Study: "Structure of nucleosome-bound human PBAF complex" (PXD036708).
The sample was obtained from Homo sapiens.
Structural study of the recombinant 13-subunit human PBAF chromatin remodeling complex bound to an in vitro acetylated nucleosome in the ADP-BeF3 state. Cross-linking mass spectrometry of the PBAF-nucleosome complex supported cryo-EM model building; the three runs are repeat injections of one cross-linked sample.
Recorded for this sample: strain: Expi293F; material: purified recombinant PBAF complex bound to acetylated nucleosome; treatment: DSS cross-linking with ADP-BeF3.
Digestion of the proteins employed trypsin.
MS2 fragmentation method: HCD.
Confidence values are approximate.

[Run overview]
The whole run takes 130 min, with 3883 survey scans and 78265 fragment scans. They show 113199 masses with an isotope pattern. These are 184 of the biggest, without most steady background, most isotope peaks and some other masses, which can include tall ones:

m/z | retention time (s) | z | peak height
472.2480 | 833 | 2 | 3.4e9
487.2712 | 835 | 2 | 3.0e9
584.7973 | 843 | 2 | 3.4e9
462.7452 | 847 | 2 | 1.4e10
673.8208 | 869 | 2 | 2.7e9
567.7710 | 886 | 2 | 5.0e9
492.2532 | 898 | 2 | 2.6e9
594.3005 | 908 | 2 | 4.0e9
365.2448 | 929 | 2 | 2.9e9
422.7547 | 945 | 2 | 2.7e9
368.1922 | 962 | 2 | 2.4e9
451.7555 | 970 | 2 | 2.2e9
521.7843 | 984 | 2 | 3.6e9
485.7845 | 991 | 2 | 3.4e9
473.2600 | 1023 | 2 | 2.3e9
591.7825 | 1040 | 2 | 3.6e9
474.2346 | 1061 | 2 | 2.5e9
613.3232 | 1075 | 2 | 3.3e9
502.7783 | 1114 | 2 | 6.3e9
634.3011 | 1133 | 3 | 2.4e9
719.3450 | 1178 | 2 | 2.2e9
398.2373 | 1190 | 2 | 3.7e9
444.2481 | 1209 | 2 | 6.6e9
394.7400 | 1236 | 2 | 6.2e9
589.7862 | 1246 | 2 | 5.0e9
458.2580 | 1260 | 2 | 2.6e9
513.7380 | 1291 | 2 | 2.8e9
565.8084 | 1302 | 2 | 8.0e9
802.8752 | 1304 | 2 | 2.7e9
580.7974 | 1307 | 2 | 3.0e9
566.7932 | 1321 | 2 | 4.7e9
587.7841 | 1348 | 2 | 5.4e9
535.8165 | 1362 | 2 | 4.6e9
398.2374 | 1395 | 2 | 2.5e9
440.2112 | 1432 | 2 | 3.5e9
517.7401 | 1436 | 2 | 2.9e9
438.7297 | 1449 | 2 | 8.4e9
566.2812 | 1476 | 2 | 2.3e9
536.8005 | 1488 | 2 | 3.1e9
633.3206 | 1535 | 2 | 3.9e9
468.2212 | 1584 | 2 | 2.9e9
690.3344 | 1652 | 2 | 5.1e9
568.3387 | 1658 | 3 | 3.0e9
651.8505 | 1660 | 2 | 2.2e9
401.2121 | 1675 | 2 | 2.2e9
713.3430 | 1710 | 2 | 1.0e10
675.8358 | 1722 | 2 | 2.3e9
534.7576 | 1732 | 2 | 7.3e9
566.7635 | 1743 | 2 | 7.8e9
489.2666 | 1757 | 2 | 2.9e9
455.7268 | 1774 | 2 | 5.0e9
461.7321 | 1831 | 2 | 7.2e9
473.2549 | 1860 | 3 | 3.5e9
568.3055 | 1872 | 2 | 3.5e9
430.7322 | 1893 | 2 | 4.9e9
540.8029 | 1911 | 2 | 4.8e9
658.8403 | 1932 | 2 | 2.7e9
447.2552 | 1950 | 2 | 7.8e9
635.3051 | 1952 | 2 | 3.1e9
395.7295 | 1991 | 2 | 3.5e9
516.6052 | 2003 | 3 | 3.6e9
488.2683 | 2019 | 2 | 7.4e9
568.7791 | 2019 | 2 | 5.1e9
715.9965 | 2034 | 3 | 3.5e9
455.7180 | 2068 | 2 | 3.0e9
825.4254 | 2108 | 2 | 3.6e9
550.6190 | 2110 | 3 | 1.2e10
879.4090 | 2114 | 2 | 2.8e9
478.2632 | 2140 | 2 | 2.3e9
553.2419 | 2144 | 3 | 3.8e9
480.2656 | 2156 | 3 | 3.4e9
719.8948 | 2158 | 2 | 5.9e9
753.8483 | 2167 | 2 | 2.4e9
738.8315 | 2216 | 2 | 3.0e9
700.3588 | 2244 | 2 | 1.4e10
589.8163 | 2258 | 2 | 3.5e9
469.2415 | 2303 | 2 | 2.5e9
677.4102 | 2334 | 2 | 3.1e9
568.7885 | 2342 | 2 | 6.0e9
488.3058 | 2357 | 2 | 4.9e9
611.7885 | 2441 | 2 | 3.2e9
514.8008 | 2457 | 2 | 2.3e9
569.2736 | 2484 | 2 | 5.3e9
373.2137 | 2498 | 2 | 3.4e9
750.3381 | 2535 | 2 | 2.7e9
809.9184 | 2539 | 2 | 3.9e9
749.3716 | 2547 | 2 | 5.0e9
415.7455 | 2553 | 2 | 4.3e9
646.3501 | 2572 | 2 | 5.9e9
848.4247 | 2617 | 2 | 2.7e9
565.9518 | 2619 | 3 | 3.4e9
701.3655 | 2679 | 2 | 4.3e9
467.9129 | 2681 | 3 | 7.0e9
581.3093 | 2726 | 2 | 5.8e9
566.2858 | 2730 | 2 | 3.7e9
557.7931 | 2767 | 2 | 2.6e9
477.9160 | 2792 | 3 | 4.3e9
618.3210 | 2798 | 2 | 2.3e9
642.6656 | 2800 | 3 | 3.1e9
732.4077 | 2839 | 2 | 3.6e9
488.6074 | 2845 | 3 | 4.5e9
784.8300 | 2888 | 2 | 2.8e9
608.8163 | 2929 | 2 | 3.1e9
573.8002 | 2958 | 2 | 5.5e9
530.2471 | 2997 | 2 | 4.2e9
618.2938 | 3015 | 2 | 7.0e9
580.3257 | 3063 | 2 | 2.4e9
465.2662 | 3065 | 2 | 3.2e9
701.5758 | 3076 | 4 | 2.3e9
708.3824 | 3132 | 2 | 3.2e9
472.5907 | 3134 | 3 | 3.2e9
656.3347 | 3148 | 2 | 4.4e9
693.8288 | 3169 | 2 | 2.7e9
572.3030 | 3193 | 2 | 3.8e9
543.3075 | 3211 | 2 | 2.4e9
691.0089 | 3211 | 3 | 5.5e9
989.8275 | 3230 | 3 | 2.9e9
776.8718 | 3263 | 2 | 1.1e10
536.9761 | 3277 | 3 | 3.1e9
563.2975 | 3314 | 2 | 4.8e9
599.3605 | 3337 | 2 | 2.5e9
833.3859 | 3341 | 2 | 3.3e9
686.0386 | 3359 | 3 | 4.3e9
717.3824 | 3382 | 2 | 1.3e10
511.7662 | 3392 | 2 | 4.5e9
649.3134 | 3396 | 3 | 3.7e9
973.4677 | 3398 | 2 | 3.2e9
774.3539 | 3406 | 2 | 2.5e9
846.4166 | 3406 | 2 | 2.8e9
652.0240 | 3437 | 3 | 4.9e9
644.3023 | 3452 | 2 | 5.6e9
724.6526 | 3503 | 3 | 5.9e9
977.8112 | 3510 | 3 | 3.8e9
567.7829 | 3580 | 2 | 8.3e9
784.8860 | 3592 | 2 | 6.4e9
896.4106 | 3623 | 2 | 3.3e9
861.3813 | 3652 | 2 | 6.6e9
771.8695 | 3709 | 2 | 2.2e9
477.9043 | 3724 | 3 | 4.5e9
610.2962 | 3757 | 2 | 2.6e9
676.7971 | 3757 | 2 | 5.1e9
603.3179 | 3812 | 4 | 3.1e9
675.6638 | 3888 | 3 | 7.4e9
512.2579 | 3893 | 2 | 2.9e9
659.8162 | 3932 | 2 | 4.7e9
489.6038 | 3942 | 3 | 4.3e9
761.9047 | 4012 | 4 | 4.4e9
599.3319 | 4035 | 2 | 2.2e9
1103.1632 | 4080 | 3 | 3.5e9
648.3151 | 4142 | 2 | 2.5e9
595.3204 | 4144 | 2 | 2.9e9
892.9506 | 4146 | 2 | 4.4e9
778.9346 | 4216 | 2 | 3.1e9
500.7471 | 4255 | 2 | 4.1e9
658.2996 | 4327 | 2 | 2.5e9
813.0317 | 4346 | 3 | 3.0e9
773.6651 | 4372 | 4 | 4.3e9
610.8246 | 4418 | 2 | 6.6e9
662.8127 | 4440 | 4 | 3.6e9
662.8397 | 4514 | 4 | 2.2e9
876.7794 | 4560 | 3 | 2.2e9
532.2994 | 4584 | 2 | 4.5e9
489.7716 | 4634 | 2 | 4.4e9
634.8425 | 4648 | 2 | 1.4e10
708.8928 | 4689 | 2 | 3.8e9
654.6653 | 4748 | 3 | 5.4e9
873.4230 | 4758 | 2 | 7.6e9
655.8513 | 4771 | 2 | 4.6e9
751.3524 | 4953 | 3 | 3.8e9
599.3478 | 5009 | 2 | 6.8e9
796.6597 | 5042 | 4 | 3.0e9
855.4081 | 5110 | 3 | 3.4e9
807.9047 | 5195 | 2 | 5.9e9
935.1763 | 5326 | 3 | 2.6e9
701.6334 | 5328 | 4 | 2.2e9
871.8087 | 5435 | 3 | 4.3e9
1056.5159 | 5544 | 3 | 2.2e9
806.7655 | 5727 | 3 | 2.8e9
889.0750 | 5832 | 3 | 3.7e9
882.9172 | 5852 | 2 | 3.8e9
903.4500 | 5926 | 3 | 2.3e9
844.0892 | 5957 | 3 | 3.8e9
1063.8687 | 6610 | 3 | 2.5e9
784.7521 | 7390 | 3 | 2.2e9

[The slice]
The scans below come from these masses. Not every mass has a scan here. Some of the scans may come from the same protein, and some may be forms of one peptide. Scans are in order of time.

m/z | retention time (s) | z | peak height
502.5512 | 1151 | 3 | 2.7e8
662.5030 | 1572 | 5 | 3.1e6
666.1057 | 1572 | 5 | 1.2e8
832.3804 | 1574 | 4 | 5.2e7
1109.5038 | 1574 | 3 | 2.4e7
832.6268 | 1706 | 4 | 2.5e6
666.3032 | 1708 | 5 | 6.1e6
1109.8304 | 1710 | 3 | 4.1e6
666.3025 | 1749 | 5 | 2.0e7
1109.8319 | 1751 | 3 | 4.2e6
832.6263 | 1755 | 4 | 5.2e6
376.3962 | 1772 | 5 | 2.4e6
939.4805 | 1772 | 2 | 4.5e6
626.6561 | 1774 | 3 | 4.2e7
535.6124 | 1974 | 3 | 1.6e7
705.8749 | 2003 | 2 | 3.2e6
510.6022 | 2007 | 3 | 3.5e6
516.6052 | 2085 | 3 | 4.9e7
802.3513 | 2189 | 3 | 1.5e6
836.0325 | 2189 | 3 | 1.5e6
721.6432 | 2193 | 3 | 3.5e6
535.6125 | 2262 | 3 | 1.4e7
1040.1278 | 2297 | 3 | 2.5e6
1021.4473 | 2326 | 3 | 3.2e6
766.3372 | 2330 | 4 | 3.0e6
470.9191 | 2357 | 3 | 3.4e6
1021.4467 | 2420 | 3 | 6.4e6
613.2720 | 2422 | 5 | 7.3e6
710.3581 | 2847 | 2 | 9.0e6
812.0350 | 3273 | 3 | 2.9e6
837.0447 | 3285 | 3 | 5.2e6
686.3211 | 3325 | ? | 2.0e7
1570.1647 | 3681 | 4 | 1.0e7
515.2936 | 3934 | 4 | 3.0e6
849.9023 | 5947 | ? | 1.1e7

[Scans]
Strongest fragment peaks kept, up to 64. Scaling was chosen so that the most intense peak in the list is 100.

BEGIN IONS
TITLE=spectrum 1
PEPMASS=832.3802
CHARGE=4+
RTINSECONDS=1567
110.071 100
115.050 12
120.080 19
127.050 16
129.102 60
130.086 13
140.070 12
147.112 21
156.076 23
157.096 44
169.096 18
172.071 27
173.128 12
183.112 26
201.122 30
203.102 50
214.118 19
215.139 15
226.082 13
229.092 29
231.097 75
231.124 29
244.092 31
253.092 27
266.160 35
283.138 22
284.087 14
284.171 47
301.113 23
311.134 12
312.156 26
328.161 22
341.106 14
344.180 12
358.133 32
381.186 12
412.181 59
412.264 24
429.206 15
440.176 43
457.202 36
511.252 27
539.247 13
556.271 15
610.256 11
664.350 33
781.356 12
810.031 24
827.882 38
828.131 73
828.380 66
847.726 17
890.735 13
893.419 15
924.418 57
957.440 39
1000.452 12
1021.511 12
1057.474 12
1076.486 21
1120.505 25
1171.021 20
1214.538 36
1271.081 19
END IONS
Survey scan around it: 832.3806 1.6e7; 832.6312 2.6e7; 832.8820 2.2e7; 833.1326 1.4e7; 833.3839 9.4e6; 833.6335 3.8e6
Rank 1: VGGNEVTELSTGSSGHDSSLFEDKNDHDKHK
Posterior probability: 0.99
Also possible: none
Source protein: Bromodomain-containing protein 7 (BRD7, Q9NPI1)
Peaks accounted for: 110.071 imm H; 231.097 internal TE; 828.131 precursor-NH3^4; 828.380 precursor-NH3^4 13C; 129.102 a2; 924.418 y25^3; 203.102 internal TE-CO; 284.171 y2; 157.096 b2; 440.176 b5-NH3; 957.440 y26^3; 827.882 precursor-H2O^4; 1214.538 y22^2; 457.202 b5; 266.160 y2-H2O; 664.350 y5; 358.133 internal GGNE; 244.092 internal NE; 201.122 internal VT; 229.092 internal GGN; 253.092 internal HD; 172.071 internal GN; 183.112 internal VT-H2O; 1120.505 y20^2; 810.031 y22^3; 412.264 y3; 301.113 internal GNE; 328.161 b4; 1076.486 y30^3; 147.112 y1; 1171.021 y21^2; 120.080 imm F; 214.118 b3; 1271.081 y23^2; 847.726 y23^3; 556.271 b6; 429.206 a5; 893.419 y7; 130.086 y1-NH3; 890.735 y24^3; 539.247 b6-NH3; 226.082 internal NE-H2O; 381.186 y6-H2O^2; 173.128 internal VT-CO; 1000.452 y27^3; 1057.474 y29^3; 1021.511 y8; 311.134 b4-NH3; 115.050 internal GG; 344.180 internal TEL

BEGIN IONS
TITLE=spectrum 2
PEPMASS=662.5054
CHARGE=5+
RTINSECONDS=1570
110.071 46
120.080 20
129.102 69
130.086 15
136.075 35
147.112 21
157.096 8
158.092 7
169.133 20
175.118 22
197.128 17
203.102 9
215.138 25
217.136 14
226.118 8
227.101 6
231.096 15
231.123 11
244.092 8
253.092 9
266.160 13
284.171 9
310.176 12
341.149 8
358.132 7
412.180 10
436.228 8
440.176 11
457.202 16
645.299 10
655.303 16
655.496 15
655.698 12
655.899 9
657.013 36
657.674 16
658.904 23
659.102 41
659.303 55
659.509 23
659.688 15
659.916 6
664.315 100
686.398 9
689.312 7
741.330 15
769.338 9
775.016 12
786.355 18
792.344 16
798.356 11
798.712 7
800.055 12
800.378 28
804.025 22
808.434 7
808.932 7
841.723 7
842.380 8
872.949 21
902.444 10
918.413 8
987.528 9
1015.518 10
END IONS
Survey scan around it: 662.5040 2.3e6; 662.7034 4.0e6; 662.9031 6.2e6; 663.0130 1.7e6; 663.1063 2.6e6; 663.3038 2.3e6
Rank 1: no confident match

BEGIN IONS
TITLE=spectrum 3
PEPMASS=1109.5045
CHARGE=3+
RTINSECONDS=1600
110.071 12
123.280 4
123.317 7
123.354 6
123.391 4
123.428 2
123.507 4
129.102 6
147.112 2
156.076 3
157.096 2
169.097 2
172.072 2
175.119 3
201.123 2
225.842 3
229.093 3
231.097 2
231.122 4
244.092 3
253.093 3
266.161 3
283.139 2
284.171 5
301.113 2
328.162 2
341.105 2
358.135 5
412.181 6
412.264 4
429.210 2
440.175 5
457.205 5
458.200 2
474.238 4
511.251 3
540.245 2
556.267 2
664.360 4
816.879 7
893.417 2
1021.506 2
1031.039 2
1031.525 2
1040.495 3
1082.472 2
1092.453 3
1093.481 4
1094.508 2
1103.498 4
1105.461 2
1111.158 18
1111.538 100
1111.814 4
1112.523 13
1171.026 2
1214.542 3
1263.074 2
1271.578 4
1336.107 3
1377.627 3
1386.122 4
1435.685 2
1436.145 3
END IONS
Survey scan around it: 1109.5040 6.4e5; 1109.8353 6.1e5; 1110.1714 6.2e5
The same neutral mass as scan 1, in a different charge state. Recurring here: that scan's y1, y2, y3, y5, y7, y8, y21^2 and y22^2.
Rank 1: VGGNEVTELSTGSSGHDSSLFEDKNDHDKHK
Posterior probability: 0.90
Also possible: none
Source protein: Bromodomain-containing protein 7 (BRD7, Q9NPI1)
Peaks accounted for: 110.071 imm H; 129.102 a2; 358.135 internal GGNE; 440.175 b5-NH3; 457.205 b5; 284.171 y2; 1386.122 y25^2; 1103.498 precursor-H2O^3; 664.360 y5; 412.264 y3; 266.161 y2-H2O; 1214.542 y22^2; 1377.627 y25-NH3^2; 229.093 internal GGN; 1021.506 y8; 157.096 b2; 328.162 b4; 1171.026 y21^2; 301.113 internal GNE; 429.210 a5; 556.267 b6; 1435.685 y26^2; 893.417 y7; 147.112 y1

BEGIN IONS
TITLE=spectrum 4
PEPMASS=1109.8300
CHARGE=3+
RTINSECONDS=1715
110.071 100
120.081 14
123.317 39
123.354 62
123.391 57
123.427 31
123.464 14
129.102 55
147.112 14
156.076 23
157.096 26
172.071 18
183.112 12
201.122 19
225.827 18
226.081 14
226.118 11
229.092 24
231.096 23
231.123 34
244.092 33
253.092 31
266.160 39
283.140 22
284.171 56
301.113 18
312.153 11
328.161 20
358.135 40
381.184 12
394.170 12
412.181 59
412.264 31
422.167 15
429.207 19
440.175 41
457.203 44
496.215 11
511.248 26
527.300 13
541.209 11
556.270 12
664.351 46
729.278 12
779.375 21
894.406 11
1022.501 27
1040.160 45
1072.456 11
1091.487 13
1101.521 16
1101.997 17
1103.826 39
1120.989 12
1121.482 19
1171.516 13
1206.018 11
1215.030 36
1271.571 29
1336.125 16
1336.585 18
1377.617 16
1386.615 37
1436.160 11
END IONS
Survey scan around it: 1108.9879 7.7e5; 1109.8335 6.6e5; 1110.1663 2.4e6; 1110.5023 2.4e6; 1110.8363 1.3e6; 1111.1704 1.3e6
Against scan 1, the neutral mass is about 0.98 Da heavier. Shared peaks include scan 1's b2, b4, b5, b6, y1, y2, y3 and y5. Moved by the same mass, divided by the ion's charge: that scan's y7 to 894.406, y8 to 1022.501, y20^2 to 1120.989, y21^2 to 1171.516, y22^2 to 1215.030.
Rank 1: VGGNEVTELSTGSSGHDSSLFEDKN[Deamidated]DHDKHK
Posterior probability: 0.98
Also possible: none
Source protein: Bromodomain-containing protein 7 (BRD7, Q9NPI1)
Peaks accounted for: 110.071 imm H; 284.171 y2; 129.102 a2; 664.351 y5; 457.203 b5; 440.175 b5-NH3; 358.135 internal GGNE; 1103.826 precursor-H2O^3; 266.160 y2-H2O; 1386.615 y25^2; 1215.030 y22^2; 244.092 internal NE; 253.092 internal HD; 412.264 y3; 1271.571 y23^2; 1022.501 y8; 157.096 b2; 229.092 internal GGN; 231.096 internal TE; 779.375 y6; 328.161 b4; 201.122 internal VT; 429.207 a5; 1121.482 y20^2 13C; 301.113 internal GNE; 172.071 internal GN; 1377.617 y25-H2O^2; 120.081 imm F; 226.081 internal NE-H2O; 147.112 y1; 1171.516 y21^2; 183.112 internal VT-H2O; 556.270 b6; 381.184 y6-H2O^2; 1120.989 y20^2; 1436.160 y26^2; 496.215 internal KN[Deamidated]DH; 1206.018 y22-H2O^2; 894.406 y7

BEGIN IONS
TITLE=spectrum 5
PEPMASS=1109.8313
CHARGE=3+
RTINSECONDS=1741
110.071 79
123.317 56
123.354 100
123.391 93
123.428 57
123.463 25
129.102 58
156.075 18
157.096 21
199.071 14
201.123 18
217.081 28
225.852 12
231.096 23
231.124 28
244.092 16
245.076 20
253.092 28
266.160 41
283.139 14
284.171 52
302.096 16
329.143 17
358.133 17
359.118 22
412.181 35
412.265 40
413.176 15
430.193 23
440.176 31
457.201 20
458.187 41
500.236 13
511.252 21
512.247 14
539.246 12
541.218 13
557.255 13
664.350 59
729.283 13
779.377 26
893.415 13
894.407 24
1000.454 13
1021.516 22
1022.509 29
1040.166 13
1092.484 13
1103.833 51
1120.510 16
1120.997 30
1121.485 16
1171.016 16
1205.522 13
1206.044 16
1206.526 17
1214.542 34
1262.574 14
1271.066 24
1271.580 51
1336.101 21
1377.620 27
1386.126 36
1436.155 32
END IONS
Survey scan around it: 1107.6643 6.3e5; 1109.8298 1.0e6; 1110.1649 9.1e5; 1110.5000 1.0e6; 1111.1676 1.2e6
The same precursor as scan 4 and at about the same time. A modification may sit on another residue here, which would move the fragments between the two sites. Shared peaks include that scan's b2, y2, y3, y5 and y6.
Rank 1: VGGN[Deamidated]EVTELSTGSSGHDSSLFEDKNDHDKHK
Posterior probability: 0.85
Also possible: none
Source protein: Bromodomain-containing protein 7 (BRD7, Q9NPI1)
Peaks accounted for: 110.071 imm H; 664.350 y5; 129.102 a2; 284.171 y2; 1103.833 precursor-H2O^3; 266.160 y2-H2O; 458.187 b5; 412.265 y3; 1386.126 y25^2; 1214.542 y22^2; 440.176 b5-H2O; 217.081 internal N[Deamidated]E-CO; 253.092 internal HD; 1377.620 y25-NH3^2; 779.377 y6; 231.096 internal TE; 430.193 a5; 1021.516 y8; 359.118 internal GGN[Deamidated]E; 157.096 b2; 245.076 internal N[Deamidated]E; 201.123 internal VT; 329.143 b4; 1171.016 y21^2; 302.096 internal GN[Deamidated]E; 1262.574 y23-NH3^2; 557.255 b6; 893.415 y7; 1205.522 y22-H2O^2; 539.246 b6-H2O

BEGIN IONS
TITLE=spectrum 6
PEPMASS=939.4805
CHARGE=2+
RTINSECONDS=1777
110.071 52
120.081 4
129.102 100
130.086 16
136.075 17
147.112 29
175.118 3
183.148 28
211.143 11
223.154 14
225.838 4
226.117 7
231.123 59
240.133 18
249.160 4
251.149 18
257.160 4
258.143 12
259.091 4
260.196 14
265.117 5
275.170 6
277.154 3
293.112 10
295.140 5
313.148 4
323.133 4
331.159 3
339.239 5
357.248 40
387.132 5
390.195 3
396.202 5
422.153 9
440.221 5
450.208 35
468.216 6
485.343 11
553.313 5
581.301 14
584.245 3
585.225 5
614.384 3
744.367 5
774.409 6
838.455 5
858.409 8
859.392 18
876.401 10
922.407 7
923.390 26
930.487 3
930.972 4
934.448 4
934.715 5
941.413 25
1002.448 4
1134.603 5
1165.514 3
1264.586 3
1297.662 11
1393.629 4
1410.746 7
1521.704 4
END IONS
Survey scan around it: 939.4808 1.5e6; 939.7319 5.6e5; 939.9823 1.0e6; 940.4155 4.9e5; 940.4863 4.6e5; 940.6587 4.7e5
Rank 1: SDKHLYEEYVEKPLK
Posterior probability: 0.99
Also possible: none
Source protein: Bromodomain-containing protein 7 (BRD7, Q9NPI1)
Peaks accounted for: 129.102 y1-H2O; 110.071 imm H; 357.248 y3; 450.208 b4-H2O; 147.112 y1; 136.075 imm Y; 130.086 y1-NH3; 260.196 y2; 581.301 b5; 1297.662 y10; 485.343 y4; 422.153 internal YEE; 1410.746 y11; 468.216 b4; 774.409 y12^2; 339.239 y3-H2O; 1134.603 y9; 838.455 y13^2; 744.367 b6; 440.221 a4; 1393.629 b11; 1002.448 b8; 930.972 precursor-NH3^2; 313.148 b3-H2O; 1521.704 b12; 1264.586 b10; 930.487 precursor-H2O^2; 1165.514 b9; 614.384 y5; 331.159 b3

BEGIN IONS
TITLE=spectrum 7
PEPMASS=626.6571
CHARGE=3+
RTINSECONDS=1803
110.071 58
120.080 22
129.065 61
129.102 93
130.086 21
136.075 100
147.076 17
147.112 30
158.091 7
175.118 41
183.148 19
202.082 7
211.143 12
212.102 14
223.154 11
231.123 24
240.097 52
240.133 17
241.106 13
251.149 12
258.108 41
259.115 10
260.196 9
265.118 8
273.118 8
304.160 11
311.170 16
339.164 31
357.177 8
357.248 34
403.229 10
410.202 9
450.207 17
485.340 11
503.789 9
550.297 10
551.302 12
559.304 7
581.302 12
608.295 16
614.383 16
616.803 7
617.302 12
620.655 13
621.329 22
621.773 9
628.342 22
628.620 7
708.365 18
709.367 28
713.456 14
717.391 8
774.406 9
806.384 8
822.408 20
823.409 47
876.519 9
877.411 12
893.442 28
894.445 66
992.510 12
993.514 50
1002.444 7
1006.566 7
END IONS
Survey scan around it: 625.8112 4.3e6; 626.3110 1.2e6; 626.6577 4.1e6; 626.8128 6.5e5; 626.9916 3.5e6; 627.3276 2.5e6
The same neutral mass as scan 6, in a different charge state and at about the same time. Shared peaks include that scan's b5, b8, y1, y2, y3, y4, y5 and y12^2.
Rank 1: SDKHLYEEYVEKPLK
Posterior probability: 0.99
Also possible: none
Source protein: Bromodomain-containing protein 7 (BRD7, Q9NPI1)
Peaks accounted for: 136.075 imm Y; 129.102 y1-H2O; 110.071 imm H; 357.248 y3; 147.112 y1; 130.086 y1-NH3; 450.207 b4-H2O; 614.383 y5; 713.456 y6; 620.655 precursor-H2O^3; 581.302 b5; 485.340 y4; 260.196 y2; 876.519 y7; 774.406 y12^2; 1002.444 b8; 559.304 y13^3
Likely also present: EQVANSAFVER (2+, m/z 625.31): 175.118 y1; 258.108 b2; 304.160 y2; 357.177 b3; 403.229 y3; 550.297 y4; 621.329 y5; 708.365 y6; 822.408 y7; 893.442 y8; 992.510 y9

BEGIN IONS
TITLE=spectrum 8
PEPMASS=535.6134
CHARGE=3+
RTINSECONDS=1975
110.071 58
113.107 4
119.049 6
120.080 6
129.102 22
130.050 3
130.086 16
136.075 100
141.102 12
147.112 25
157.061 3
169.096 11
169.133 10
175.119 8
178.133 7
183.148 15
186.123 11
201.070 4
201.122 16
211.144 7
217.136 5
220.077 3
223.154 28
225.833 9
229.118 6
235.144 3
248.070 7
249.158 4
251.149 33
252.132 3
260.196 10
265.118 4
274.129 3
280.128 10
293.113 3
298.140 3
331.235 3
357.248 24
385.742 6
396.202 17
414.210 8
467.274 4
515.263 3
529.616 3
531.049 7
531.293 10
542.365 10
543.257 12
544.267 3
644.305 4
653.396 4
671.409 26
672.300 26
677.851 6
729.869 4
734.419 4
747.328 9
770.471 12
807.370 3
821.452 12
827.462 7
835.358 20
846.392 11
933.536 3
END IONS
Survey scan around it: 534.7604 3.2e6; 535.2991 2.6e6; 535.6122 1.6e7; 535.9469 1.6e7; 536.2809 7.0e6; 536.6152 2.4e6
Compared with scan 6, the neutral mass is about 273.13 Da lighter. The peaks in common include that scan's y1, y2 and y3.
Rank 1: HLYEEYVEK[Carbamidomethyl]PLK
Posterior probability: 0.75
Also possible: none
Source protein: Bromodomain-containing protein 7 (BRD7, Q9NPI1), if the peptide is right
Peaks accounted for: 136.075 imm Y; 110.071 imm H; 251.149 b2; 223.154 a2; 672.300 b5; 671.409 y5; 147.112 y1; 357.248 y3; 129.102 y1-H2O; 835.358 b6; 396.202 b3-H2O; 201.122 internal VE-CO; 130.086 y1-NH3; 183.148 internal PL-CO; 543.257 b4; 770.471 y6; 542.365 y4; 260.196 y2; 414.210 b3; 211.144 internal PL; 229.118 internal VE; 677.851 y10^2; 385.742 y6^2; 653.396 y5-H2O; 467.274 y7^2; 265.118 internal YE-CO; 644.305 a5; 729.869 b11^2; 529.616 precursor-H2O^3; 807.370 a6; 933.536 y7; 515.263 a4; 293.113 internal YE

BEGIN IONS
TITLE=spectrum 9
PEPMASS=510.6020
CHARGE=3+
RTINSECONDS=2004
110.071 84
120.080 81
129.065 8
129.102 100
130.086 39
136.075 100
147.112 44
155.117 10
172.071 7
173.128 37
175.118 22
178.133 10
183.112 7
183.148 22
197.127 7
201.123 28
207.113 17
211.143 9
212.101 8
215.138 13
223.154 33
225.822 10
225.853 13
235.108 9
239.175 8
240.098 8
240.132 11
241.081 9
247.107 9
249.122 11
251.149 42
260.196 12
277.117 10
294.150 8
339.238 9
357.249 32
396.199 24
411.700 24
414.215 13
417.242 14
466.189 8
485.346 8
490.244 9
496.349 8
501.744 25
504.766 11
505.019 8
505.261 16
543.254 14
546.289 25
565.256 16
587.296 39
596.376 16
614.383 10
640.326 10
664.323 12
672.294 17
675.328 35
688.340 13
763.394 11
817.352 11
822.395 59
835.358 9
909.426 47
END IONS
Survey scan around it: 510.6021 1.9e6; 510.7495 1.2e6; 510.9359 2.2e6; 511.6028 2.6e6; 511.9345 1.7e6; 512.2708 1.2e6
Against scan 6, this peptide measures about 348.16 Da lighter. Recurring here: that scan's y1, y2, y3 and y4.
Rank 1: HLYEEYVE[Dehydrated]KPLK
Posterior probability: 0.80
Also possible: none
Source protein: Bromodomain-containing protein 7 (BRD7, Q9NPI1), if the peptide is right
Peaks accounted for: 136.075 imm Y; 129.102 y1-H2O; 110.071 imm H; 147.112 y1; 251.149 b2; 130.086 y1-NH3; 223.154 a2; 357.249 y3; 396.199 b3-H2O; 672.294 b5; 596.376 y5; 543.254 b4; 414.215 b3; 260.196 y2; 817.352 b6-H2O; 640.326 y10^2; 835.358 b6; 339.238 y3-H2O; 485.346 y4

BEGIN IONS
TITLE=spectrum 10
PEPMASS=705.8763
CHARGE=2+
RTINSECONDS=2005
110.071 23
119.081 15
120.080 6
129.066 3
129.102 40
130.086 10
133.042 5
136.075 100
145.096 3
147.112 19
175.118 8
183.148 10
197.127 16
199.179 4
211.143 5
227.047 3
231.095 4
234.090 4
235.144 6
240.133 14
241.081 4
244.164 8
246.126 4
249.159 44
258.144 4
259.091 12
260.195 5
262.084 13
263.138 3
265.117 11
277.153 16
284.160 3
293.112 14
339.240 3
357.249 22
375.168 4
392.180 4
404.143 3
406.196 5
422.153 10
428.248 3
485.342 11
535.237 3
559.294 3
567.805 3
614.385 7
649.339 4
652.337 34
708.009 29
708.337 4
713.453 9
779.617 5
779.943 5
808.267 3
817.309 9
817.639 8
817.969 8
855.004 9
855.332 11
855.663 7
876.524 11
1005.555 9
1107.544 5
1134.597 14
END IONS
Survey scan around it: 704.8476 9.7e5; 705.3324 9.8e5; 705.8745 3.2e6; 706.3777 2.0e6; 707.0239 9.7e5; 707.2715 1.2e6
Relative to scan 6, this peptide measures about 467.21 Da lighter. Recurring here: scan 6's y1, y2, y3, y4, y5 and y9. Moved by the same mass: scan 6's b6 to 277.153 (b2 here), b8 to 535.237 (b4 here).
Rank 1: LYEEYVEKPLK
Posterior probability: 0.99
Also possible: none
Source protein: Bromodomain-containing protein 7 (BRD7, Q9NPI1)
Peaks accounted for: 136.075 imm Y; 249.159 a2; 129.102 y1-H2O; 357.249 y3; 147.112 y1; 277.153 b2; 293.112 internal YE; 1134.597 y9; 240.133 internal EK-H2O; 259.091 internal EE; 485.342 y4; 265.117 internal YE-CO; 876.524 y7; 422.153 internal YEE; 130.086 y1-NH3; 183.148 internal PL-CO; 1005.555 y8; 713.453 y6; 614.385 y5; 235.144 internal YV-CO; 211.143 internal PL; 260.195 y2; 406.196 b3; 258.144 internal EK; 241.081 internal EE-H2O; 231.095 internal EE-CO; 392.180 internal EYV; 649.339 y10^2; 567.805 y9^2; 404.143 internal YEE-H2O; 535.237 b4; 559.294 y9-NH3^2; 263.138 internal YV; 339.240 y3-H2O

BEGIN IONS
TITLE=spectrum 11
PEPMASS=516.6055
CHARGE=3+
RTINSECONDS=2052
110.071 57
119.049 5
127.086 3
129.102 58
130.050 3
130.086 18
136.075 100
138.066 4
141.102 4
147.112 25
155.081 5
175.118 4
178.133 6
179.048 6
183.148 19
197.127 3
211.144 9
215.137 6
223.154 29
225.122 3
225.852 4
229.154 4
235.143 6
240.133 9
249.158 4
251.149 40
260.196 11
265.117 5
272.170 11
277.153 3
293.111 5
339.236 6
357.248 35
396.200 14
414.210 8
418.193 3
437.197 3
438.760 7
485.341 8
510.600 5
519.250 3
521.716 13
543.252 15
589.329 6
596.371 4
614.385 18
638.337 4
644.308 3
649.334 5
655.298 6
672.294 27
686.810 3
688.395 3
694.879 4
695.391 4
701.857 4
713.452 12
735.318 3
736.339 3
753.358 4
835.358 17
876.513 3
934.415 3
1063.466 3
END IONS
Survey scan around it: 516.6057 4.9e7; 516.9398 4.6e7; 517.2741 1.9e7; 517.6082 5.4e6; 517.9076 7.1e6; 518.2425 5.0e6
Against scan 10, the neutral mass is about 137.06 Da heavier. The peaks in common include that scan's y1, y2, y3, y4, y5, y6, y7 and y10^2. Moved by the same mass: scan 10's b2 to 414.210 (b3 here), b3 to 543.252 (b4 here), b4 to 672.294 (b5 here).
Rank 1: HLYEEYVEKPLK
Posterior probability: 0.99
Also possible: none
Source protein: Bromodomain-containing protein 7 (BRD7, Q9NPI1)
Peaks accounted for: 136.075 imm Y; 129.102 y1-H2O; 110.071 imm H; 251.149 b2; 357.248 y3; 223.154 a2; 672.294 b5; 147.112 y1; 183.148 internal PL-CO; 130.086 y1-NH3; 614.385 y5; 835.358 b6; 543.252 b4; 396.200 b3-H2O; 713.452 y6; 260.196 y2; 211.144 internal PL; 485.341 y4; 414.210 b3; 438.760 y7^2; 339.236 y3-H2O; 265.117 internal YE-CO; 510.600 precursor-H2O^3; 649.334 y10^2; 293.111 internal YE; 596.371 y5-H2O; 249.158 internal LY-CO; 876.513 y7; 1063.466 b8; 277.153 internal LY

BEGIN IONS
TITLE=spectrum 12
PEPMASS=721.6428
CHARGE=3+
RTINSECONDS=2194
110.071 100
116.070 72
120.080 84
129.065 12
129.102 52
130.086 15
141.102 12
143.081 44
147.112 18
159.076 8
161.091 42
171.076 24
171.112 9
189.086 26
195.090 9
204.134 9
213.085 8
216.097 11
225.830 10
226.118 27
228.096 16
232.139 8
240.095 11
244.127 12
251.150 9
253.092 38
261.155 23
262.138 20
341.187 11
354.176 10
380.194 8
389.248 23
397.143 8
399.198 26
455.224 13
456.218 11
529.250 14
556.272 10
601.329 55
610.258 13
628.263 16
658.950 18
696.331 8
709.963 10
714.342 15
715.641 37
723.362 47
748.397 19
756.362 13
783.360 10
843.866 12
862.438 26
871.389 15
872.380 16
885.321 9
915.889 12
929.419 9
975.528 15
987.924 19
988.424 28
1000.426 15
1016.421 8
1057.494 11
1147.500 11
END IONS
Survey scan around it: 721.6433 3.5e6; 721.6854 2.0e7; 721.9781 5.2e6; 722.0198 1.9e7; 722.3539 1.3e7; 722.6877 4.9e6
Rank 1: STGSSGHDSSLFEDKNDHDK
Posterior probability: 0.99
Also possible: none
Source protein: Bromodomain-containing protein 7 (BRD7, Q9NPI1)
Peaks accounted for: 110.071 imm H; 120.080 imm F; 129.102 y1-H2O; 161.091 a2; 253.092 internal HD; 715.641 precursor-H2O^3; 988.424 a11; 399.198 y3; 189.086 b2; 171.076 b2-H2O; 262.138 y2; 987.924 y18^2; 658.950 y18^3; 147.112 y1; 228.096 b3-H2O; 628.263 y5; 872.380 y15^2; 130.086 y1-NH3; 871.389 y7; 1000.426 y8; 756.362 y6; 610.258 y5-H2O; 843.866 y14^2; 244.127 y2-H2O; 915.889 y16^2; 1147.500 y9; 885.321 b10-H2O; 397.143 internal SGHD; 159.076 internal TG; 1016.421 b11

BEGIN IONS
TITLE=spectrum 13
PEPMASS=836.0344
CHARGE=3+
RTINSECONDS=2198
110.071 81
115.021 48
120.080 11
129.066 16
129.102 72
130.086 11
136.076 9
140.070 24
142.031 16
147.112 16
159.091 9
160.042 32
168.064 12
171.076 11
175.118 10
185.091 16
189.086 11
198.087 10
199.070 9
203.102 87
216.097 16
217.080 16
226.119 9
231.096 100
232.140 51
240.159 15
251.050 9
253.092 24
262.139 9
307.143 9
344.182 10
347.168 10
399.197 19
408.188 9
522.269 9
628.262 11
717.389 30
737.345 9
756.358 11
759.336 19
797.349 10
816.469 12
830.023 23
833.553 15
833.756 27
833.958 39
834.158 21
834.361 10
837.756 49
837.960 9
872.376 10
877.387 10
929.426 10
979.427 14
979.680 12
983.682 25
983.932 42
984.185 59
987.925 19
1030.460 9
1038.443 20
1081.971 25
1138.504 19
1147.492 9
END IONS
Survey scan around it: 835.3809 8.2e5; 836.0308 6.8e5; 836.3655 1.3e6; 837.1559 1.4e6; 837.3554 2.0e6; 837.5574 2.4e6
Compared with scan 12, this peptide measures about 343.17 Da heavier. Shared peaks include that scan's y1, y2, y3, y5, y6, y9, y15^2 and y18^2.
Rank 1: TELSTGSSGHDSSLFEDKNDHDK
Posterior probability: 0.99
Also possible: none
Source protein: Bromodomain-containing protein 7 (BRD7, Q9NPI1)
Peaks accounted for: 231.096 b2; 203.102 a2; 110.071 imm H; 129.102 y1-H2O; 1081.971 y20^2; 830.023 precursor-H2O^3; 1038.443 y19^2; 987.925 y18^2; 399.197 y3; 759.336 y21^3; 1138.504 y21^2; 147.112 y1; 120.080 imm F; 756.358 y6; 130.086 y1-NH3; 628.262 y5; 344.182 b3; 872.376 y15^2; 262.139 y2; 1147.492 y9

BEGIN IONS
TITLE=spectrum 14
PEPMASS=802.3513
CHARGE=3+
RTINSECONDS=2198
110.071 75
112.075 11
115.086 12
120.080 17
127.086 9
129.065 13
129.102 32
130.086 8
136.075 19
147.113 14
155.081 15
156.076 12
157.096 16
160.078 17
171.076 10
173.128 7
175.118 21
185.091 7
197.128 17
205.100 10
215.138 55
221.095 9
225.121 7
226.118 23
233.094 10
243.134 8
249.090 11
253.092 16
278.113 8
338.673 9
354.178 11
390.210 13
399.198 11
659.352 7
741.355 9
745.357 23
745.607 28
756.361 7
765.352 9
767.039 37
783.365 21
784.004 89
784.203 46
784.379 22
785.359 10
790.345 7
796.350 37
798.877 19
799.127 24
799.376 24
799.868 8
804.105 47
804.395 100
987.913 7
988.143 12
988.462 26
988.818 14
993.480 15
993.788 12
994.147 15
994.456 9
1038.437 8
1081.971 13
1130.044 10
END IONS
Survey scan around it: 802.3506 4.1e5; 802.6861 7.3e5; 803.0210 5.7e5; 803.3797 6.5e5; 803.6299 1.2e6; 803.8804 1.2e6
Compared with scan 13, this peptide measures about 101.05 Da lighter. The two peak together, so the shorter may have broken off the longer in the ion source. Recurring here: scan 13's y1, y3, y6, y18^2, y19^2 and y20^2. Shifted by that mass: that scan's b3 to 243.134 (b2 here).
Rank 1: ELSTGSSGHDSSLFEDKNDHDK
Posterior probability: 0.85
Also possible: none
Source protein: Bromodomain-containing protein 7 (BRD7, Q9NPI1)
Peaks accounted for: 110.071 imm H; 215.138 a2; 796.350 precursor-H2O^3; 129.102 y1-H2O; 120.080 imm F; 147.113 y1; 1081.971 y20^2; 399.198 y3; 243.134 b2; 130.086 y1-NH3; 1038.437 y19^2; 225.121 b2-H2O; 987.913 y18^2; 756.361 y6

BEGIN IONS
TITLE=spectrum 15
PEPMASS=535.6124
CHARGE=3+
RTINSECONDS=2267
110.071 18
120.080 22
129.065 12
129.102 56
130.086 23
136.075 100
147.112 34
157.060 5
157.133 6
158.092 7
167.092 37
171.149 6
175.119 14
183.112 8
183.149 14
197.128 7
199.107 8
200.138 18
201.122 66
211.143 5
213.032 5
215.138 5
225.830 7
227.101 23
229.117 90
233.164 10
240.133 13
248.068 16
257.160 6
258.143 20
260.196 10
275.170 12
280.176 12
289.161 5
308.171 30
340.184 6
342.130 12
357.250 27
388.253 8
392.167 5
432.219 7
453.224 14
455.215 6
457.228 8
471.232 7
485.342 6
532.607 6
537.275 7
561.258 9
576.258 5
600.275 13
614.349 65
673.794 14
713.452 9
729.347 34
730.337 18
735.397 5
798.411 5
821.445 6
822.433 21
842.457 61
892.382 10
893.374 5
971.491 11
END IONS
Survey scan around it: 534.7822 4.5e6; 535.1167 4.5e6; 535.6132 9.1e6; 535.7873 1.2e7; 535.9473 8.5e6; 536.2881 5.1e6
Rank 1: [Carbamidomethyl]-HLYEEYVEKPLK
Posterior probability: 0.40
Also possible: H[Carbamidomethyl]LYEEYVEKPLK 0.30
Source protein: Bromodomain-containing protein 7 (BRD7, Q9NPI1), if the peptide is right
Peaks accounted for (best match): 136.075 imm Y; 129.102 y1-H2O; 167.092 a1; 147.112 y1; 308.171 b2; 357.250 y3; 130.086 y1-NH3; 110.071 imm H; 453.224 b3-H2O; 600.275 b4; 280.176 a2; 892.382 b6; 260.196 y2; 713.452 y6; 471.232 b3; 485.342 y4

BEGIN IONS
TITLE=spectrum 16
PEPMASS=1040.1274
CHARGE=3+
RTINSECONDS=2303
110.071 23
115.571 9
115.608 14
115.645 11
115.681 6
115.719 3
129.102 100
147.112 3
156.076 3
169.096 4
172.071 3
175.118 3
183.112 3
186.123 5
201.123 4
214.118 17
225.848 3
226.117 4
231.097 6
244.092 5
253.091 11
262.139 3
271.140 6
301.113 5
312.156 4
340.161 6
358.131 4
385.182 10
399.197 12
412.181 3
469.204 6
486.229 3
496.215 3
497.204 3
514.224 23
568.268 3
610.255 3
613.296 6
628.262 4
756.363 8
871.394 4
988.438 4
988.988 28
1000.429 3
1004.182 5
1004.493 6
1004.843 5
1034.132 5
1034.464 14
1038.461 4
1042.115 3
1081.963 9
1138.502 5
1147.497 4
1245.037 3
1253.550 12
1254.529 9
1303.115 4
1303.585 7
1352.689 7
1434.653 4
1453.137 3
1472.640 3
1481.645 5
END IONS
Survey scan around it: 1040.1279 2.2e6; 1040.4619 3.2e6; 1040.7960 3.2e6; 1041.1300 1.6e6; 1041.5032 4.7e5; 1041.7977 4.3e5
Relative to scan 13, the neutral mass is about 612.28 Da heavier. Recurring here: that scan's y1, y2, y3, y5, y6, y9, y20^2 and y21^2.
Rank 1: [Carbamidomethyl]-VGGNEVTELSTGSSGHDSSLFEDKNDHDK
Posterior probability: 0.80
Also possible: none
Source protein: Bromodomain-containing protein 7 (BRD7, Q9NPI1), if the peptide is right
Peaks accounted for: 129.102 a1; 110.071 imm H; 514.224 b5; 214.118 b2; 1034.464 precursor-NH3^3; 1253.550 y23^2; 399.197 y3; 253.091 internal HD; 385.182 b4; 1081.963 y20^2; 756.363 y6; 271.140 b3; 613.296 b6; 231.097 internal TE; 1138.502 y21^2; 1481.645 y28^2; 186.123 a2; 301.113 internal GNE; 1034.132 precursor-H2O^3; 244.092 internal NE; 1147.497 y9; 628.262 y5; 871.394 y7; 1434.653 y12; 201.123 internal VT; 1245.037 y23-NH3^2; 486.229 a5; 1000.429 y8; 1472.640 y28-H2O^2; 1453.137 y27^2; 610.255 y5-H2O; 172.071 internal GN; 183.112 internal VT-H2O; 262.139 y2; 147.112 y1; 496.215 b5-H2O

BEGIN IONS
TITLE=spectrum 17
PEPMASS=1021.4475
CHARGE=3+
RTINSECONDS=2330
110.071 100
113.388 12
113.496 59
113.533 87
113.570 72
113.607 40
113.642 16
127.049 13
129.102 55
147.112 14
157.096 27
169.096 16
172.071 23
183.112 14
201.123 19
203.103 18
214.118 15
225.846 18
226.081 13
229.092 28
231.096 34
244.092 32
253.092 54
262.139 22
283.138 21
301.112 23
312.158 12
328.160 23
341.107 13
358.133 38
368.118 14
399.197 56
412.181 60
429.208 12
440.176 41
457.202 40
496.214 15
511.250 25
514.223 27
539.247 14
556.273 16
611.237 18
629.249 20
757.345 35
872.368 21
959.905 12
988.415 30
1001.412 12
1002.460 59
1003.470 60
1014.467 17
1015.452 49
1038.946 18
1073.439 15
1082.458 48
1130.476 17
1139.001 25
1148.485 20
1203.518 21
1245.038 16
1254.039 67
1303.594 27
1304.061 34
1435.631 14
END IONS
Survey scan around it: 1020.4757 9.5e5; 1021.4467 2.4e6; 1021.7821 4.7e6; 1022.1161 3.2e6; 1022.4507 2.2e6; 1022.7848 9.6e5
Relative to scan 4, this peptide measures about 265.15 Da lighter. Recurring here: that scan's b2, b4, b5, b6 and y1. Shifted by that mass, divided by the ion's charge: scan 4's y5 to 399.197 (y3 here), y6 to 514.223 (y4 here), y7 to 629.249 (y5 here), y8 to 757.345 (y6 here), y20^2 to 988.415 (y18^2 here).
Rank 1: VGGNEVTELSTGSSGHDSSLFEDKN[Deamidated]DHDK
Posterior probability: 0.98
Also possible: none
Source protein: Bromodomain-containing protein 7 (BRD7, Q9NPI1)
Peaks accounted for: 110.071 imm H; 1254.039 y23^2; 399.197 y3; 129.102 a2; 253.092 internal HD; 1015.452 precursor-H2O^3; 1082.458 y20^2; 440.176 b5-NH3; 457.202 b5; 358.133 internal GGNE; 757.345 y6; 231.096 internal TE; 244.092 internal NE; 988.415 y18^2; 229.092 internal GGN; 514.223 y4; 157.096 b2; 1139.001 y21^2; 301.112 internal GNE; 172.071 internal GN; 328.160 b4; 262.139 y2; 1203.518 y22^2; 872.368 y7; 1148.485 y9; 629.249 y5; 201.123 internal VT; 611.237 y5-H2O; 203.103 internal TE-CO; 1038.946 y19^2; 1130.476 y9-H2O; 556.273 b6; 1245.038 y23-H2O^2; 214.118 b3; 496.214 y4-H2O; 1073.439 y20-H2O^2; 183.112 internal VT-H2O; 1435.631 y12; 147.112 y1; 539.247 b6-NH3; 368.118 internal N[Deamidated]DH; 226.081 internal NE-H2O; 1001.412 y8; 429.208 a5; 959.905 y17^2

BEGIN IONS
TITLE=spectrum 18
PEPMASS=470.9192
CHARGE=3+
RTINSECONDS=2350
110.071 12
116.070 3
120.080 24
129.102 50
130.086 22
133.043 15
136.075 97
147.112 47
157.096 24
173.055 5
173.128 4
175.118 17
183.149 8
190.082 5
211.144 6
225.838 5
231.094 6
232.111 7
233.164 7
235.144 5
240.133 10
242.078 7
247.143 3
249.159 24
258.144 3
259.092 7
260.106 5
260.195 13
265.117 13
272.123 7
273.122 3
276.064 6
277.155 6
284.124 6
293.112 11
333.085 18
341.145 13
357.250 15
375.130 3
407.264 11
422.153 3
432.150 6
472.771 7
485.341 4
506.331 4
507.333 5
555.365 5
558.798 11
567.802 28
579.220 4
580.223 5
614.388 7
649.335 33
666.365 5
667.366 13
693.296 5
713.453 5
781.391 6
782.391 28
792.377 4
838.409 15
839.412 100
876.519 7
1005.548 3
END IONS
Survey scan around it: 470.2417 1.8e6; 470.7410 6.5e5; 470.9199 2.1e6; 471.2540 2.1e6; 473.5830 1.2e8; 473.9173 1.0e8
The same neutral mass as scan 10, at another charge, but 6 min later. Shared peaks include that scan's y3, y4, y5, y6, y7, y8, y9^2 and y10^2.
Rank 1: LYEEYVEKPLK
Posterior probability: 0.99
Also possible: none
Source protein: Bromodomain-containing protein 7 (BRD7, Q9NPI1)
Peaks accounted for: 136.075 imm Y; 129.102 y1-H2O; 147.112 y1; 649.335 y10^2; 567.802 y9^2; 249.159 a2; 130.086 y1-NH3; 357.250 y3; 260.195 y2; 558.798 y9-H2O^2; 614.388 y5; 876.519 y7; 277.155 b2; 713.453 y6; 485.341 y4; 422.153 internal YEE; 1005.548 y8

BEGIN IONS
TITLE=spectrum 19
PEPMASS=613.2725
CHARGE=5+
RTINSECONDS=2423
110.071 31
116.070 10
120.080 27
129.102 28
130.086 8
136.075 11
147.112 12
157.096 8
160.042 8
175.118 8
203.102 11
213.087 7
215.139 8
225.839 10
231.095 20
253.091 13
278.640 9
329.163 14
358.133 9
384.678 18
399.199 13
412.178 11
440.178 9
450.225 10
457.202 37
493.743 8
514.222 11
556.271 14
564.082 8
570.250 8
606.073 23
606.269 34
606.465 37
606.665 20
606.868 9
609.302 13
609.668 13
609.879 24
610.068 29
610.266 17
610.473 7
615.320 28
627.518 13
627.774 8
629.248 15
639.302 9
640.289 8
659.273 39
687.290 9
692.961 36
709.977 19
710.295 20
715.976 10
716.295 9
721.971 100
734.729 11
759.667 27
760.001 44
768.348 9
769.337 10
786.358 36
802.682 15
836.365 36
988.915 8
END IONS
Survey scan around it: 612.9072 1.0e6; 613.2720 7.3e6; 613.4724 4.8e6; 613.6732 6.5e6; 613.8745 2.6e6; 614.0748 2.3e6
Same neutral mass as scan 17, in a different charge state, but 2 min later. Shared peaks include scan 17's b2, b5, b6, y1, y3, y4 and y5.
Rank 1: VGGNEVTELSTGSSGHDSSLFEDKN[Deamidated]DHDK
Posterior probability: 0.85
Also possible: none
Source protein: Bromodomain-containing protein 7 (BRD7, Q9NPI1)
Peaks accounted for: 721.971 y20^3; 760.001 y21^3 13C; 659.273 y18^3; 457.202 b5; 786.358 b8; 692.961 y19^3; 836.365 y23^3; 110.071 imm H; 129.102 a2; 120.080 imm F; 759.667 y21^3; 231.095 internal TE; 802.682 y22^3; 629.248 y5; 556.271 b6; 399.199 y3; 609.668 precursor-H2O^5; 253.091 internal HD; 147.112 y1; 203.102 internal TE-CO; 514.222 y4; 769.337 b8-NH3; 639.302 b7-H2O; 358.133 internal GGNE; 768.348 b8-H2O; 440.178 b5-NH3; 640.289 b7-NH3; 130.086 y1-NH3; 157.096 b2; 213.087 internal TE-H2O

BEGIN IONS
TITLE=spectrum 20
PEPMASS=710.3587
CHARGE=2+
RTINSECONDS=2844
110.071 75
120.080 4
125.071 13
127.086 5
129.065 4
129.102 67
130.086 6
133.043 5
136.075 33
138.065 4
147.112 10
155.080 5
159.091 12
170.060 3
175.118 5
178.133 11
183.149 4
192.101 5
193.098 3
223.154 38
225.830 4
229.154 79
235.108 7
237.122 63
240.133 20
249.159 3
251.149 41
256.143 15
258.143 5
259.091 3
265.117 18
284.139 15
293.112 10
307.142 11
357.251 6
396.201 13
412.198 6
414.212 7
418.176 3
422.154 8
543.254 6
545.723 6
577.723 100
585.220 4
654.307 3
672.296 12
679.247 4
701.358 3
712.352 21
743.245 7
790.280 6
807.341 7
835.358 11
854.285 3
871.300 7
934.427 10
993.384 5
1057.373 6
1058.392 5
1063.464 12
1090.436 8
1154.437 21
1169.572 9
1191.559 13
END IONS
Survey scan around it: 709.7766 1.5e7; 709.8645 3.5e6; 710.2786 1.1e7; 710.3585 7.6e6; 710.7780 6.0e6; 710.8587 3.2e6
Against scan 11, the neutral mass is about 128.09 Da lighter. Shared peaks include scan 11's b2, b3, b4, b5, b6 and b8. Shifted by that mass: scan 11's y3 to 229.154 (y2 here), y4 to 357.251 (y3 here).
Rank 1: HLYEEYVEKPL
Posterior probability: 0.99
Also possible: none
Source protein: Bromodomain-containing protein 7 (BRD7, Q9NPI1)
Peaks accounted for: 229.154 y2; 110.071 imm H; 251.149 b2; 223.154 a2; 136.075 imm Y; 1191.559 b9; 396.201 b3-H2O; 1063.464 b8; 672.296 b5; 835.358 b6; 934.427 b7; 1169.572 y9; 422.154 internal YEE; 414.212 b3; 543.254 b4; 357.251 y3; 585.220 internal YEEY; 701.358 precursor-H2O^2

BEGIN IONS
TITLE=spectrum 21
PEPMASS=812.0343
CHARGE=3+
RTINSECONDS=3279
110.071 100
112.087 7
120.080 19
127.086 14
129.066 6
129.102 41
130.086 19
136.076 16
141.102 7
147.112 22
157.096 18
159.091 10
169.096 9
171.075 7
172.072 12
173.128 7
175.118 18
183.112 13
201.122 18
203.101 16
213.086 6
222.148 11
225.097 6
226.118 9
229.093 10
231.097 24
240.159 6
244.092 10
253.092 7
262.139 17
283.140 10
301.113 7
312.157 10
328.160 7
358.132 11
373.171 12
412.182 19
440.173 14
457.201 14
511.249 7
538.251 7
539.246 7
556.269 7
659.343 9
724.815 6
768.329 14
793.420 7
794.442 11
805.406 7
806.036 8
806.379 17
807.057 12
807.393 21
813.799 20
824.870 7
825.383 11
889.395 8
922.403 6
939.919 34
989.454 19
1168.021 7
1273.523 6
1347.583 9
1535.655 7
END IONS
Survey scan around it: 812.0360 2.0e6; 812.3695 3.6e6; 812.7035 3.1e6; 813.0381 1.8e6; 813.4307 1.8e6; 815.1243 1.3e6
Rank 1: VGGNEVTELSTGSSGHDS[Dehydrated]SLFEDK
Posterior probability: 0.25
Also possible: VGGNEVTELSTGSSGHDSS[Dehydrated]LFEDK 0.25; VGGNEVTELSTGSSGHD[Dehydrated]SSLFEDK 0.15; VGGNEVTELSTGS[Dehydrated]SGHDSSLFEDK 0.05
Source protein: Bromodomain-containing protein 7 (BRD7, Q9NPI1), if the peptide is right
Peaks accounted for (best match): 110.071 imm H; 129.102 a2; 939.919 y18^2; 231.097 internal TE; 147.112 y1; 807.393 y7; 120.080 imm F; 989.454 y19^2; 130.086 y1-NH3; 201.122 internal VT; 157.096 b2; 262.139 y2; 203.101 internal TE-CO; 768.329 y15^2; 440.173 b5-NH3; 457.201 b5; 183.112 internal VT-H2O; 172.072 internal GN; 373.171 y3-H2O; 358.132 internal GGNE; 244.092 internal NE; 229.093 internal GGN; 1347.583 y13; 806.036 precursor-H2O^3; 889.395 y17^2; 301.113 internal GNE; 538.251 y4; 1535.655 y15; 824.870 y16^2; 253.092 internal HD; 328.160 b4; 539.246 b6-NH3; 173.128 internal VT-CO; 556.269 b6; 1168.021 y23^2; 213.086 internal TE-H2O; 724.815 y14^2; 1273.523 y12-NH3; 225.097 internal HD-CO; 922.403 y8

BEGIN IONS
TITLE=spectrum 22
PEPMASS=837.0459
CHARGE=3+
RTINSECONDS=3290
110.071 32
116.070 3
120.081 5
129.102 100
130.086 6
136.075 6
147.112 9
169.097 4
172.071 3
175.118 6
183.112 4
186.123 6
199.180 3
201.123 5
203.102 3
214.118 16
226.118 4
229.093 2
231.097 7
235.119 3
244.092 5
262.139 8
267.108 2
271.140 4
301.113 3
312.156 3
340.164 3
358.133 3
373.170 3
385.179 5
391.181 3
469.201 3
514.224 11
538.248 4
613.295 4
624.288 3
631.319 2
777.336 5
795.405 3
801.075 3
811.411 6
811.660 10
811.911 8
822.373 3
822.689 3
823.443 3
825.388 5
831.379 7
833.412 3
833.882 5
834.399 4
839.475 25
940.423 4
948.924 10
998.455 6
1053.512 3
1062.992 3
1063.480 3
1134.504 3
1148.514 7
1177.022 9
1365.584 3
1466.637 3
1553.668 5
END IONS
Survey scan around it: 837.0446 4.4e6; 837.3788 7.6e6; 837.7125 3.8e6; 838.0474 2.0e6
Rank 1: [Carbamidomethyl]-VGGNEVTELSTGSSGHDSSLFEDK
Posterior probability: 0.85
Also possible: none
Source protein: Bromodomain-containing protein 7 (BRD7, Q9NPI1)
Peaks accounted for: 129.102 a1; 110.071 imm H; 214.118 b2; 514.224 b5; 948.924 y18^2; 1177.022 y23^2; 147.112 y1; 262.139 y2; 831.379 precursor-NH3^3; 1148.514 y22^2; 231.097 internal TE; 130.086 y1-NH3; 186.123 a2; 998.455 y19^2; 120.081 imm F; 777.336 y15^2; 385.179 b4; 244.092 internal NE; 1553.668 y15; 833.882 y16^2; 201.123 internal VT; 940.423 y8; 538.248 y4; 183.112 internal VT-H2O; 613.295 b6; 271.140 b3; 358.133 internal GGNE; 1365.584 y13; 203.102 internal TE-CO; 172.071 internal GN; 1466.637 y14; 373.170 y3-H2O; 301.113 internal GNE; 1134.504 y10; 391.181 y3; 229.093 internal GGN

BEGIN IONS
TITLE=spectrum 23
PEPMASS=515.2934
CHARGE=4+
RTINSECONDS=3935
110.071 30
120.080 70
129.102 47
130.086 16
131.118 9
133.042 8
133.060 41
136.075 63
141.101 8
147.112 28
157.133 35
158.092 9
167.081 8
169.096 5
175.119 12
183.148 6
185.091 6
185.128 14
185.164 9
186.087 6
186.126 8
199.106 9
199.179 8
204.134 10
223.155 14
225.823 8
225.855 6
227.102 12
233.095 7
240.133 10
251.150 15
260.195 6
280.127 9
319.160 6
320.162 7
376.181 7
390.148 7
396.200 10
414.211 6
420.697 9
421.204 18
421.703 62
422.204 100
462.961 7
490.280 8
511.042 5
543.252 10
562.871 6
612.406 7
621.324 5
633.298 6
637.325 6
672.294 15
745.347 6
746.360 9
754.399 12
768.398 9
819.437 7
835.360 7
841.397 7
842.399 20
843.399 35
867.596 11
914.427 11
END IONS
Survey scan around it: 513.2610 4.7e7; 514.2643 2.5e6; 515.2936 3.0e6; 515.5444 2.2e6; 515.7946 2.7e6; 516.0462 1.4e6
Compared with scan 11, this peptide measures about 510.35 Da heavier. Recurring here: scan 11's b2, b3, b4, b5, b6, y1 and y2. Shifted by that mass: scan 11's y3 to 867.596 (y7 here).
Rank 1: HLYEEYVEKPLK[Carbamidomethyl]LVLK
Posterior probability: 0.65
Also possible: none
Source protein: Bromodomain-containing protein 7 (BRD7, Q9NPI1), if the peptide is right
Peaks accounted for: 136.075 imm Y; 129.102 y1-H2O; 110.071 imm H; 147.112 y1; 130.086 y1-NH3; 251.150 b2; 672.294 b5; 223.155 a2; 867.596 y7; 396.200 b3-H2O; 543.252 b4; 462.961 y11^3; 612.406 y10^2; 835.360 b6; 414.211 b3; 562.871 y9^2; 260.195 y2; 511.042 precursor-NH3^4

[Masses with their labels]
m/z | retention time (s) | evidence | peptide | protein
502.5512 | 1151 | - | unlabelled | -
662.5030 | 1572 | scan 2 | unlabelled | -
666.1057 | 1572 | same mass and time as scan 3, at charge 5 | VGGNEVTELSTGSSGHDSSLFEDKNDHDKHK | BRD7
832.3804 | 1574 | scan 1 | VGGNEVTELSTGSSGHDSSLFEDKNDHDKHK | BRD7
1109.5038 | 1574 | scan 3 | VGGNEVTELSTGSSGHDSSLFEDKNDHDKHK | BRD7
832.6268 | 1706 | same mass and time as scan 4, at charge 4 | VGGNEVTELSTGSSGHDSSLFEDKN[Deamidated]DHDKHK | BRD7
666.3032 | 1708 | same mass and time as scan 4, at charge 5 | VGGNEVTELSTGSSGHDSSLFEDKN[Deamidated]DHDKHK | BRD7
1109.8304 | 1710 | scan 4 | VGGNEVTELSTGSSGHDSSLFEDKN[Deamidated]DHDKHK | BRD7
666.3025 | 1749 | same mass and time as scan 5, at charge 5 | VGGN[Deamidated]EVTELSTGSSGHDSSLFEDKNDHDKHK | BRD7
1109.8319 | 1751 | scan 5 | VGGN[Deamidated]EVTELSTGSSGHDSSLFEDKNDHDKHK | BRD7
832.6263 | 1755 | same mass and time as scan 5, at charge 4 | VGGN[Deamidated]EVTELSTGSSGHDSSLFEDKNDHDKHK | BRD7
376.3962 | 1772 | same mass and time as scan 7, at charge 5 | SDKHLYEEYVEKPLK | BRD7
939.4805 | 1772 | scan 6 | SDKHLYEEYVEKPLK | BRD7
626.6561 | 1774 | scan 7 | SDKHLYEEYVEKPLK | BRD7
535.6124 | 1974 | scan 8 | HLYEEYVEK[Carbamidomethyl]PLK (uncertain) | BRD7, if the peptide is right
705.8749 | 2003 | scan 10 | LYEEYVEKPLK | BRD7
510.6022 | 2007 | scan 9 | HLYEEYVE[Dehydrated]KPLK (uncertain) | BRD7, if the peptide is right
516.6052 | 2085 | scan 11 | HLYEEYVEKPLK | BRD7
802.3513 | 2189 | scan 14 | ELSTGSSGHDSSLFEDKNDHDK | BRD7
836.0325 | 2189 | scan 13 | TELSTGSSGHDSSLFEDKNDHDK | BRD7
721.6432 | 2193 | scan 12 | STGSSGHDSSLFEDKNDHDK | BRD7
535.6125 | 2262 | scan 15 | [Carbamidomethyl]-HLYEEYVEKPLK (only a guess) | BRD7, if the peptide is right
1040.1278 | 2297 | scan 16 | [Carbamidomethyl]-VGGNEVTELSTGSSGHDSSLFEDKNDHDK (uncertain) | BRD7, if the peptide is right
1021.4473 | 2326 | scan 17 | VGGNEVTELSTGSSGHDSSLFEDKN[Deamidated]DHDK | BRD7
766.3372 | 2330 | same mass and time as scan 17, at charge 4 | VGGNEVTELSTGSSGHDSSLFEDKN[Deamidated]DHDK | BRD7
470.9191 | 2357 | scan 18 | LYEEYVEKPLK | BRD7
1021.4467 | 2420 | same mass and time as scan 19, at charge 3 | VGGNEVTELSTGSSGHDSSLFEDKN[Deamidated]DHDK | BRD7
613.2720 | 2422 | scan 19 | VGGNEVTELSTGSSGHDSSLFEDKN[Deamidated]DHDK | BRD7
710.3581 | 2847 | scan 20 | HLYEEYVEKPL | BRD7
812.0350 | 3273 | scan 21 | VGGNEVTELSTGSSGHDS[Dehydrated]SLFEDK (only a guess) | BRD7, if the peptide is right
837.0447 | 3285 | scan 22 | [Carbamidomethyl]-VGGNEVTELSTGSSGHDSSLFEDK | BRD7
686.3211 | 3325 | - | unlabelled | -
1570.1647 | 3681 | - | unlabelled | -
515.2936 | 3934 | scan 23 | HLYEEYVEKPLK[Carbamidomethyl]LVLK (uncertain) | BRD7, if the peptide is right
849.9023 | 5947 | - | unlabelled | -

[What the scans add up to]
- Scans 1, 3, 4, 5, 6, 7, 10, 11, 12, 13, 14, 17, 18, 19, 20 and 22: 10 peptides of Bromodomain-containing protein 7 (BRD7, Q9NPI1). These scans cover residues 10-24 and 29-59 of its 651 residues. Scans 8, 9, 15, 16, 21 and 23 may belong here too.